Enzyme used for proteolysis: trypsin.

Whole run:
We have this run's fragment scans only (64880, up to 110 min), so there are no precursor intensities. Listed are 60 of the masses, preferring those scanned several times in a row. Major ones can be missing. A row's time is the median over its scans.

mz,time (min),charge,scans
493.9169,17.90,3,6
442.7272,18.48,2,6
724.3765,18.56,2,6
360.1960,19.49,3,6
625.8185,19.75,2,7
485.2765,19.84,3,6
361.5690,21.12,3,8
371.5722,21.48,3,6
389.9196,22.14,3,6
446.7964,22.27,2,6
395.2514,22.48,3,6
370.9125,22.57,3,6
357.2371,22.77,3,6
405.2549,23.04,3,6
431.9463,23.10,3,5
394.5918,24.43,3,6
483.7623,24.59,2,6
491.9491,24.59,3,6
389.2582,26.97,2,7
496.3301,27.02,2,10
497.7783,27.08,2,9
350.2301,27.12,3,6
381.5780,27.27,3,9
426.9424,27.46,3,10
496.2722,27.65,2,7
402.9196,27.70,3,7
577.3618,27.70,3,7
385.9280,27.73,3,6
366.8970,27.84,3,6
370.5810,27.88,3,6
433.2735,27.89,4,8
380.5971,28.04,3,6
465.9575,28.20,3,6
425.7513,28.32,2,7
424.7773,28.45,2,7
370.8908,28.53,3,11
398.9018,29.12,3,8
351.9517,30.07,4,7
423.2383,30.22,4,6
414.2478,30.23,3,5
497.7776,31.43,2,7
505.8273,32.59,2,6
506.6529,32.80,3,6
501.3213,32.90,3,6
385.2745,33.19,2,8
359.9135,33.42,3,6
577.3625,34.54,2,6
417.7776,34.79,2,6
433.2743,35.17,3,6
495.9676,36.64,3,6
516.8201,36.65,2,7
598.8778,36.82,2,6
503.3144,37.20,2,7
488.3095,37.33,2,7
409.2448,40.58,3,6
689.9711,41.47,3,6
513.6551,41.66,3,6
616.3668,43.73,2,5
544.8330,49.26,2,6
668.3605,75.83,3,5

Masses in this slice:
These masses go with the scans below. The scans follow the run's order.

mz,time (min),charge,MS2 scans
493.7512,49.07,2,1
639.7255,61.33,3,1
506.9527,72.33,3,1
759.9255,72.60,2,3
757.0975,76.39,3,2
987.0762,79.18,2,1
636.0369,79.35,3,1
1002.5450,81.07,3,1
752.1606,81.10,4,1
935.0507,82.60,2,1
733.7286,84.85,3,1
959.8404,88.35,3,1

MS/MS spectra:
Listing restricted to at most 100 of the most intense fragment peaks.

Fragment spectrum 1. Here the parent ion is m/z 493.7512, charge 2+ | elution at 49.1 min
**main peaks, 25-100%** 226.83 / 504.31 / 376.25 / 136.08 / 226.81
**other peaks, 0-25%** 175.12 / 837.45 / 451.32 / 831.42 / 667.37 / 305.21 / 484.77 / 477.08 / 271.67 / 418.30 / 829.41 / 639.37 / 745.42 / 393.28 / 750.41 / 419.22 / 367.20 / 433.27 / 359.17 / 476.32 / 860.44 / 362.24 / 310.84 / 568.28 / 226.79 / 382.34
Matches: no reliable match

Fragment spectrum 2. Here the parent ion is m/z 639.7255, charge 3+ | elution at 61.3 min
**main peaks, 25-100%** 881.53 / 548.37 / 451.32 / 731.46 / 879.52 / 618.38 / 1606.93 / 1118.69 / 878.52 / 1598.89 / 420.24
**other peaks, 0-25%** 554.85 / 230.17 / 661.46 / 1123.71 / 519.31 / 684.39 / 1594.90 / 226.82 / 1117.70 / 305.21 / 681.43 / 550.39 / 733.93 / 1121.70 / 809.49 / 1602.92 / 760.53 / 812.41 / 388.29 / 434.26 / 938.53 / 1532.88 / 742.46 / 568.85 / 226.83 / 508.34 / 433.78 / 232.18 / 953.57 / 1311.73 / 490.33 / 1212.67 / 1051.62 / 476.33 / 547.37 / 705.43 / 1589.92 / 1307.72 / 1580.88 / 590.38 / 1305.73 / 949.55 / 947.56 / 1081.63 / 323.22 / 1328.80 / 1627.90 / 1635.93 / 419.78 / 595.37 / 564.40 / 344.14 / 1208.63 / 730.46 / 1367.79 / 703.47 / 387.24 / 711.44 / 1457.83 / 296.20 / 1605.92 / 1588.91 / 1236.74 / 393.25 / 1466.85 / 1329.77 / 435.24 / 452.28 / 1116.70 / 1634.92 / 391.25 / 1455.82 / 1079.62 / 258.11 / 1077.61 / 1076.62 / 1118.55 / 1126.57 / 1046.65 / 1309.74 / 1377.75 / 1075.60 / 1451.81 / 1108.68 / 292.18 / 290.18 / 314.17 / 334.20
Matches:
1. (tmtpro)-EK(tmtpro)LEQMVK(tmtpro)	99%
Labelled peaks: y1 +K(tmtpro) = 451.32 | y2 +V = 550.39 | y3 +M = 681.43 | y4 +Q = 809.49 | y5 +E = 938.53 | y6 +L = 1051.62 | y7++ +K(tmtpro) = 742.46 | b1 +(tmtpro)-E = 434.26 | b2++ +K(tmtpro) = 433.78 | b3++ +L = 490.33 | b4 +E = 1108.68 | b4++ = 554.85 | b5 +Q = 1236.74 | b6 +M = 1367.79 | b6++ = 684.39 | b7 +V = 1466.85 | b7++ = 733.93 | whole tag = 305.21

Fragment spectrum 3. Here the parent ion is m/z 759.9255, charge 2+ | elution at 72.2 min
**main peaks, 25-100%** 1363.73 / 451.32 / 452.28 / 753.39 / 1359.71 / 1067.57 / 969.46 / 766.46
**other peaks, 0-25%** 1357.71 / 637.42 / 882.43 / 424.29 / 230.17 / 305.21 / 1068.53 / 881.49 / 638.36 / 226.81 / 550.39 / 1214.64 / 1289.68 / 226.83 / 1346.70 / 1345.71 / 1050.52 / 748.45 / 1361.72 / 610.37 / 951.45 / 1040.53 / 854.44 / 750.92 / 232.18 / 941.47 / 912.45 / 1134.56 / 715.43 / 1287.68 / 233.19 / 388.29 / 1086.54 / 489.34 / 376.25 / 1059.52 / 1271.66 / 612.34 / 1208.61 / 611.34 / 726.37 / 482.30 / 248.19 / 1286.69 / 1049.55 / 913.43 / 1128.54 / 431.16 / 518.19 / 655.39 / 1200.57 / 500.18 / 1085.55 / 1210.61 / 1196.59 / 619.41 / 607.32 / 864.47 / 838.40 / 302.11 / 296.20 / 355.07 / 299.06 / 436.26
Matches:
1. (tmtpro)-FWDESVK(tmtpro)	99%
Labelled peaks: y1 +K(tmtpro) = 451.32 | y2 +V = 550.39 | y3 +S = 637.42 | y4 +E = 766.46 | y5 +D = 881.49 | y6 +W = 1067.57 | b1 +(tmtpro)-F = 452.28 | b2 +W = 638.36 | b3 +D = 753.39 | b4 +E = 882.43 | b5 +S = 969.46 | b6 +V = 1068.53 | y3-H2O = 619.41 | y4-H2O = 748.45 | y5-NH3 = 864.47 | y6-H2O = 1049.55 | b5-H2O = 951.45 | b6-H2O = 1050.52 | a1 = 424.29 | a2 = 610.37 | a4 = 854.44 | a5 = 941.47 | a6 = 1040.53 | precursor-H2O++ = 750.92 | internal-WD = 302.11 | internal-WDE = 431.16 | internal-WDES = 518.19 | whole tag = 305.21

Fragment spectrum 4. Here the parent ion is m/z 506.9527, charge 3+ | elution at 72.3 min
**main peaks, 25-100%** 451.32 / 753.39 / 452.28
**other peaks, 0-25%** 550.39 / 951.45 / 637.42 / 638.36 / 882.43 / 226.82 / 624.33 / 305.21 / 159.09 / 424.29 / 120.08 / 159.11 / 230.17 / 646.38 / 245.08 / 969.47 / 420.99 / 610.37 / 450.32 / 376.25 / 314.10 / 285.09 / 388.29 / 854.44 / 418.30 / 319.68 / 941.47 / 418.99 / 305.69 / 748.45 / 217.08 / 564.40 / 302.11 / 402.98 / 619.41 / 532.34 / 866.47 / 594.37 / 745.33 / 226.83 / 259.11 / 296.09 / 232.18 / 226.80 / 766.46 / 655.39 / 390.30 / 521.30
The same neutral mass as scan 3, in a different charge state and at about the same time. Shared peaks include that scan's b2, b3, b4, b5, y1, y2, y3 and y4.
Matches:
1. (tmtpro)-FWDESVK(tmtpro)	99%
Labelled peaks: y1 +K(tmtpro) = 451.32 | y2 +V = 550.39 | y3 +S = 637.42 | y4 +E = 766.46 | b1 +(tmtpro)-F = 452.28 | b2 +W = 638.36 | b3 +D = 753.39 | b4 +E = 882.43 | b5 +S = 969.47 | y3-H2O = 619.41 | y4-H2O = 748.45 | b5-H2O = 951.45 | a1 = 424.29 | a2 = 610.37 | a4 = 854.44 | a5 = 941.47 | internal-ES = 217.08 | internal-DE = 245.08 | internal-WD = 302.11 | imm F = 120.08 | imm W = 159.09 | whole tag = 305.21

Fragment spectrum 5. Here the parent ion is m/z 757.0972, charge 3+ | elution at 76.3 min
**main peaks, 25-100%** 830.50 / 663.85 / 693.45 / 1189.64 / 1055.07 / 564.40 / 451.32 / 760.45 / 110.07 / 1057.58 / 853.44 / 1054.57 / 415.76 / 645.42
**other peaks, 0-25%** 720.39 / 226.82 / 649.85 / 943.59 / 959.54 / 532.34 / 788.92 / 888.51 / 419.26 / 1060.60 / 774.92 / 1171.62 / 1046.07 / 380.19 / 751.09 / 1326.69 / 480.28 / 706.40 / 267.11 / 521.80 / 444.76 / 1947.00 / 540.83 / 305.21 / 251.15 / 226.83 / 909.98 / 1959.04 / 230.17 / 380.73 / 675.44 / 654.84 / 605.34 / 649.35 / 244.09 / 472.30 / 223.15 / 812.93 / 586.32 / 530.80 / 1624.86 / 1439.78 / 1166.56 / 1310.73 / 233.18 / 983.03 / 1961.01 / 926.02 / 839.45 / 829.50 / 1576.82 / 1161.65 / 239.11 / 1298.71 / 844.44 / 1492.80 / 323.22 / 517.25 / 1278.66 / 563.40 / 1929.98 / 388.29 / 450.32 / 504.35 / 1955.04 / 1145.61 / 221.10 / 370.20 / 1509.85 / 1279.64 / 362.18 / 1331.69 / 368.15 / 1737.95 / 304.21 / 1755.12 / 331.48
Matches:
1. (tmtpro)-NLLDQATEHLHELK(tmtpro)	99%
Labelled peaks: y1 +K(tmtpro) = 451.32 | y2 +L = 564.40 | y3 +E = 693.45 | y4 +H = 830.50 | y4++ = 415.76 | y5 +L = 943.59 | y5++ = 472.30 | y6++ +H = 540.83 | y7++ +E = 605.34 | y8 +T = 1310.73 | y11 +DQA = 1624.86 | y11++ = 812.93 | y12 +L = 1737.95 | y13++ +L = 926.02 | b1 +(tmtpro)-N = 419.26 | b2 +L = 532.34 | b3 +L = 645.42 | b4 +D = 760.45 | b5 +Q = 888.51 | b6 +A = 959.54 | b7 +T = 1060.60 | b8 +E = 1189.64 | b9 +H = 1326.69 | b9++ = 663.85 | b10 +L = 1439.78 | b10++ = 720.39 | b11++ +H = 788.92 | b12++ +E = 853.44 | b13++ +L = 909.98 | y3-H2O = 675.44 | y10-NH3 = 1492.80 | b8-H2O = 1171.62 | b9-H2O++ = 654.84 | b12-H2O++ = 844.44 | a2 = 504.35 | precursor-H2O+++ = 751.09 | internal-HL-CO = 223.15 | internal-EH-CO = 239.11 | internal-DQ = 244.09 | internal-HL = 251.15 | internal-EH = 267.11 | internal-EHL-H2O = 362.18 | internal-TEH = 368.15 | internal-EHL = 380.19 | internal-EHLH = 517.25 | imm H = 110.07 | whole tag = 305.21

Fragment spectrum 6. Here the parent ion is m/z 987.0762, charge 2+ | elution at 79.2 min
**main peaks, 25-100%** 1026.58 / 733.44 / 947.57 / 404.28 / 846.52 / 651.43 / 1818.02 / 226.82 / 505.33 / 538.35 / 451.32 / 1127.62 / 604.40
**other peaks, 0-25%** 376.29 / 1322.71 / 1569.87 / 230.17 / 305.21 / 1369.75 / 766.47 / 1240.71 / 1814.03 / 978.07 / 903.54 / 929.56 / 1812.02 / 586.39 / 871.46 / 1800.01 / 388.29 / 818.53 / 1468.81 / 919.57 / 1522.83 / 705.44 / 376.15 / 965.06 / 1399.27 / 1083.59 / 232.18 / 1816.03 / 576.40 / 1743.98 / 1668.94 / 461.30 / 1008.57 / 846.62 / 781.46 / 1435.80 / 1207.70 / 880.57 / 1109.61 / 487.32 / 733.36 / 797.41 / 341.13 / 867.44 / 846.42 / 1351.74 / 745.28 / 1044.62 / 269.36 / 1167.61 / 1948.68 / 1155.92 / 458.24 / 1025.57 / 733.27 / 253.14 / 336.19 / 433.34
Matches:
1. (tmtpro)-VTVELTPYDLSK(tmtpro)	99%
Labelled peaks: y1 +K(tmtpro) = 451.32 | y2 +S = 538.35 | y3 +L = 651.43 | y4 +D = 766.47 | y6 +PY = 1026.58 | y7 +T = 1127.62 | y8 +L = 1240.71 | y9 +E = 1369.75 | y10 +V = 1468.81 | y11 +T = 1569.87 | b1 +(tmtpro)-V = 404.28 | b2 +T = 505.33 | b3 +V = 604.40 | b4 +E = 733.44 | b5 +L = 846.52 | b6 +T = 947.57 | b7 +P = 1044.62 | b8 +Y = 1207.70 | b9 +D = 1322.71 | b10 +L = 1435.80 | b11 +S = 1522.83 | y6-H2O = 1008.57 | y7-H2O = 1109.61 | y9-H2O = 1351.74 | b2-H2O = 487.32 | b3-H2O = 586.39 | b6-H2O = 929.56 | a1 = 376.29 | a3 = 576.40 | a4 = 705.44 | a5 = 818.53 | a6 = 919.57 | precursor-H2O++ = 978.07 | internal-PYD = 376.15 | whole tag = 305.21

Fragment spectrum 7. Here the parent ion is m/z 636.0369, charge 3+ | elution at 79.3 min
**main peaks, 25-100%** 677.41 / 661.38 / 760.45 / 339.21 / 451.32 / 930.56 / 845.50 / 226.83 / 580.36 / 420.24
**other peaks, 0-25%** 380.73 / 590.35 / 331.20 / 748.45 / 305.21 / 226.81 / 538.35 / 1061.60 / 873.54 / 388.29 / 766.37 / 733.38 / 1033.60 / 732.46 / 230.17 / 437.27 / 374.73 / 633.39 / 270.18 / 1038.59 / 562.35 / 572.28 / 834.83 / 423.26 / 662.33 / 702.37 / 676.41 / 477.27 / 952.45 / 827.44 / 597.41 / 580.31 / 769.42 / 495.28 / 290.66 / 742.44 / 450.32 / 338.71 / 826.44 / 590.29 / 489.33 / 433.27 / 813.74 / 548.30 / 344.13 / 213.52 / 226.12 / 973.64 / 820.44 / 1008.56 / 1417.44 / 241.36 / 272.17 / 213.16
Matches:
1. (tmtpro)-N(deam)GLAVLGMPAPEK(tmtpro)	99%
Labelled peaks: y1 +K(tmtpro) = 451.32 | y2 +E = 580.36 | y3 +P = 677.41 | y3++ = 339.21 | y4 +A = 748.45 | y4++ = 374.73 | y5 +P = 845.50 | y5++ = 423.26 | b1 +(tmtpro)-N(deam) = 420.24 | b2 +G = 477.27 | b3 +L = 590.35 | b4 +A = 661.38 | b5 +V = 760.45 | b6 +L = 873.54 | b7 +G = 930.56 | b8 +M = 1061.60 | b5-H2O = 742.44 | a3 = 562.35 | a4 = 633.39 | a5 = 732.46 | a8 = 1033.60 | internal-VL = 213.16 | internal-VLG = 270.18 | whole tag = 305.21

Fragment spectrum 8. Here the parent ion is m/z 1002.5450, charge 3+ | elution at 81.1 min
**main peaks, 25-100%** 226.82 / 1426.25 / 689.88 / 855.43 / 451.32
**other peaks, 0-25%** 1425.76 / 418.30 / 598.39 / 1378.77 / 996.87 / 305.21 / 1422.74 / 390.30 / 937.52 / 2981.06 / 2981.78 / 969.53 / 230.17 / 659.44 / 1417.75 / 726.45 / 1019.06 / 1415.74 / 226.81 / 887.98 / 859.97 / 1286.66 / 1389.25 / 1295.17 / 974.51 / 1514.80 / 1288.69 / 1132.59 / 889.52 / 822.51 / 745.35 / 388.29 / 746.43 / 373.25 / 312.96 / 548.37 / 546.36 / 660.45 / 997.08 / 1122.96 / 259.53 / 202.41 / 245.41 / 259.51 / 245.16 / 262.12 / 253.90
Matches:
1. (tmtpro)-IQLYVARDDLPEGVYNEQFK(tmtpro)	99%
Labelled peaks: y1 +K(tmtpro) = 451.32 | y2 +F = 598.39 | y3 +Q = 726.45 | y5 +NE = 969.53 | y6 +Y = 1132.59 | y8 +GV = 1288.69 | y10 +PE = 1514.80 | b1 +(tmtpro)-I = 418.30 | b2 +Q = 546.36 | b3 +L = 659.44 | b4 +Y = 822.51 | b9 = 1378.77 | b9++ = 689.88 | b10++ +L = 746.43 | b13++ +PEG = 887.98 | b14++ +V = 937.52 | b15++ +Y = 1019.06 | a1 = 390.30 | precursor-NH3+++ = 996.87 | whole tag = 305.21

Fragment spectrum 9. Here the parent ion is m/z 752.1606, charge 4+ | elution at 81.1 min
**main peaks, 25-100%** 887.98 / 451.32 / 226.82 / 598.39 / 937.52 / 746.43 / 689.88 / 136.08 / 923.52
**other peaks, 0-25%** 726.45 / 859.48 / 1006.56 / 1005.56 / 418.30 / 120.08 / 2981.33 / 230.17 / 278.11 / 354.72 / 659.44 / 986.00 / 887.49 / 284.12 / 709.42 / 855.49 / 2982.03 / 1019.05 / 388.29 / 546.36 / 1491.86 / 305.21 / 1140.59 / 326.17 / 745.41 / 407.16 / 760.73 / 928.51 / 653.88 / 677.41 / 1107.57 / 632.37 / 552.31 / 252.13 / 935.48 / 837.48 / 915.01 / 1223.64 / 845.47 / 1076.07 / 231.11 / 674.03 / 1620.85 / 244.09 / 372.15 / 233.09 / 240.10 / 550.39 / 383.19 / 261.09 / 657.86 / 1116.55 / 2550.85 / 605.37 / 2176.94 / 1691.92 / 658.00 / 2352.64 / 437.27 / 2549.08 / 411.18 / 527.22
The same neutral mass as scan 8, in a different charge state and at about the same time. Shared peaks include that scan's b9++, b10++, b13++, b14++, b15++, y1, y2 and y3.
Matches:
1. (tmtpro)-IQLYVARDDLPEGVYNEQFK(tmtpro)	99%
Labelled peaks: y1 +K(tmtpro) = 451.32 | y2 +F = 598.39 | y3 +Q = 726.45 | y4 +E = 855.49 | b1 +(tmtpro)-I = 418.30 | b2 +Q = 546.36 | b3 +L = 659.44 | b8++ = 632.37 | b9++ +D = 689.88 | b10++ +L = 746.43 | b12++ +PE = 859.48 | b13++ +G = 887.98 | b14++ +V = 937.52 | b15++ +Y = 1019.05 | b16++ +N = 1076.07 | b17++ +E = 1140.59 | y3-NH3 = 709.42 | y4-H2O = 837.48 | b14-H2O++ = 928.51 | internal-NE = 244.09 | internal-YN = 278.11 | internal-PEG = 284.12 | internal-DLP = 326.17 | internal-NEQ = 372.15 | internal-PEGV = 383.19 | internal-YNE = 407.16 | imm F = 120.08 | imm Y = 136.08 | whole tag = 305.21

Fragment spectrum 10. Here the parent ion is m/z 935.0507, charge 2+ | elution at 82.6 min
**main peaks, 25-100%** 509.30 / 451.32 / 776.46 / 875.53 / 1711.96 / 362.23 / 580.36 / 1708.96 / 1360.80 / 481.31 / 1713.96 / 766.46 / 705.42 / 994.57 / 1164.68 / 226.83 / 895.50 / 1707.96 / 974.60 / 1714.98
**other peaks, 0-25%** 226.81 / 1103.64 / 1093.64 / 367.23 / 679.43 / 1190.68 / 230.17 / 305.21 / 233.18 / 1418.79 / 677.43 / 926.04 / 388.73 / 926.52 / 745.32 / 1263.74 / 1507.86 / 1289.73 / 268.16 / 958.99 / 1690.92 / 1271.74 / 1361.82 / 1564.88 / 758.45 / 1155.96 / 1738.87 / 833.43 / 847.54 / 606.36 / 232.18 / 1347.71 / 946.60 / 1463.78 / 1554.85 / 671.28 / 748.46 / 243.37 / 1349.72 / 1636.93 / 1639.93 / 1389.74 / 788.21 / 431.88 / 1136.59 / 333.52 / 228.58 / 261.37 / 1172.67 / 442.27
Matches:
1. (tmtpro)-GFPVAVVESVEK(tmtpro)	99%
Labelled peaks: y1 +K(tmtpro) = 451.32 | y2 +E = 580.36 | y3 +V = 679.43 | y4 +S = 766.46 | y5 +E = 895.50 | y6 +V = 994.57 | y7 +V = 1093.64 | y8 +A = 1164.68 | y9 +V = 1263.74 | y10 +P = 1360.80 | y11 +F = 1507.86 | b1 +(tmtpro)-G = 362.23 | b2 +F = 509.30 | b3 +P = 606.36 | b4 +V = 705.42 | b5 +A = 776.46 | b6 +V = 875.53 | b7 +V = 974.60 | b8 +E = 1103.64 | b9 +S = 1190.68 | b10 +V = 1289.73 | b11 +E = 1418.79 | b5-H2O = 758.45 | b9-H2O = 1172.67 | b10-H2O = 1271.74 | a2 = 481.31 | a4 = 677.43 | a5 = 748.46 | a7 = 946.60 | precursor-H2O++ = 926.04 | internal-PVA = 268.16 | internal-PVAV = 367.23 | whole tag = 305.21

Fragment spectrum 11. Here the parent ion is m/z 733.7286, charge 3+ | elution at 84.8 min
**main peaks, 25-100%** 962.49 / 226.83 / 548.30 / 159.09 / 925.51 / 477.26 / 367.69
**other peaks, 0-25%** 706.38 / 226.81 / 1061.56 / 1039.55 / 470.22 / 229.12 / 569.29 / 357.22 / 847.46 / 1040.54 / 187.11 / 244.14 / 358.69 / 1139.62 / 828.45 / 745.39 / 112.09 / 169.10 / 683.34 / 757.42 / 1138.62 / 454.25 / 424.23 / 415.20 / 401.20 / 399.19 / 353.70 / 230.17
Matches:
1. (tmtpro)-GDAWIDVVNPATEAVIS(-h2o)R	85%
Labelled peaks: y2 +S(-h2o)R = 244.14 | y3 +I = 357.22 | y7 = 757.42 | y8 +A = 828.45 | y9 +P = 925.51 | y10 +N = 1039.55 | y11 +V = 1138.62 | b2 +(tmtpro)-GD = 477.26 | b3 +A = 548.30 | b5 +WI = 847.46 | b6 +D = 962.49 | b7 +V = 1061.56 | y9-H2O++ = 454.25 | internal-PA = 169.10 | internal-ID = 229.12 | internal-PATE = 399.19 | internal-TEAV = 401.20 | internal-WID = 415.20 | internal-PATEA = 470.22 | internal-PATEAV = 569.29 | imm R-NH3 = 112.09 | imm W = 159.09 | y11 13C = 1139.62

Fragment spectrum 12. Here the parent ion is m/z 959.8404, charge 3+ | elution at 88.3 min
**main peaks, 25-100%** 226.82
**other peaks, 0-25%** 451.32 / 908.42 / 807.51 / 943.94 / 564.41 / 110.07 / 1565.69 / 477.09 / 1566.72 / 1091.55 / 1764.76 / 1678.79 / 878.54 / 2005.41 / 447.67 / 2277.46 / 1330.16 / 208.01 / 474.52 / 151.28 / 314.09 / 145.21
Matches:
1. (tmtpro)-WQDGNSVTEEDIHALAGWLK(tmtpro)	90%
Labelled peaks: y1 +K(tmtpro) = 451.32 | y2 +L = 564.41 | y4 +GW = 807.51 | y5 +A = 878.54 | b7 = 1091.55 | b12 = 1678.79 | b13++ +H = 908.42 | b14++ +A = 943.94 | imm H = 110.07

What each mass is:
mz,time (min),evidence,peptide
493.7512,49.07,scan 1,unknown
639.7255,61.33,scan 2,(tmtpro)-EK(tmtpro)LEQMVK(tmtpro)
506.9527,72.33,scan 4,(tmtpro)-FWDESVK(tmtpro)
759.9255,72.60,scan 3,(tmtpro)-FWDESVK(tmtpro)
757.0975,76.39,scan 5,(tmtpro)-NLLDQATEHLHELK(tmtpro)
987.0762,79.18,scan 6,(tmtpro)-VTVELTPYDLSK(tmtpro)
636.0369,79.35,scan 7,(tmtpro)-N(deam)GLAVLGMPAPEK(tmtpro)
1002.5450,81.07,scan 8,(tmtpro)-IQLYVARDDLPEGVYNEQFK(tmtpro)
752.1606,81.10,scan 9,(tmtpro)-IQLYVARDDLPEGVYNEQFK(tmtpro)
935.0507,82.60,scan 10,(tmtpro)-GFPVAVVESVEK(tmtpro)
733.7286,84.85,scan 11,(tmtpro)-GDAWIDVVNPATEAVIS(-h2o)R
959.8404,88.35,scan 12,(tmtpro)-WQDGNSVTEEDIHALAGWLK(tmtpro)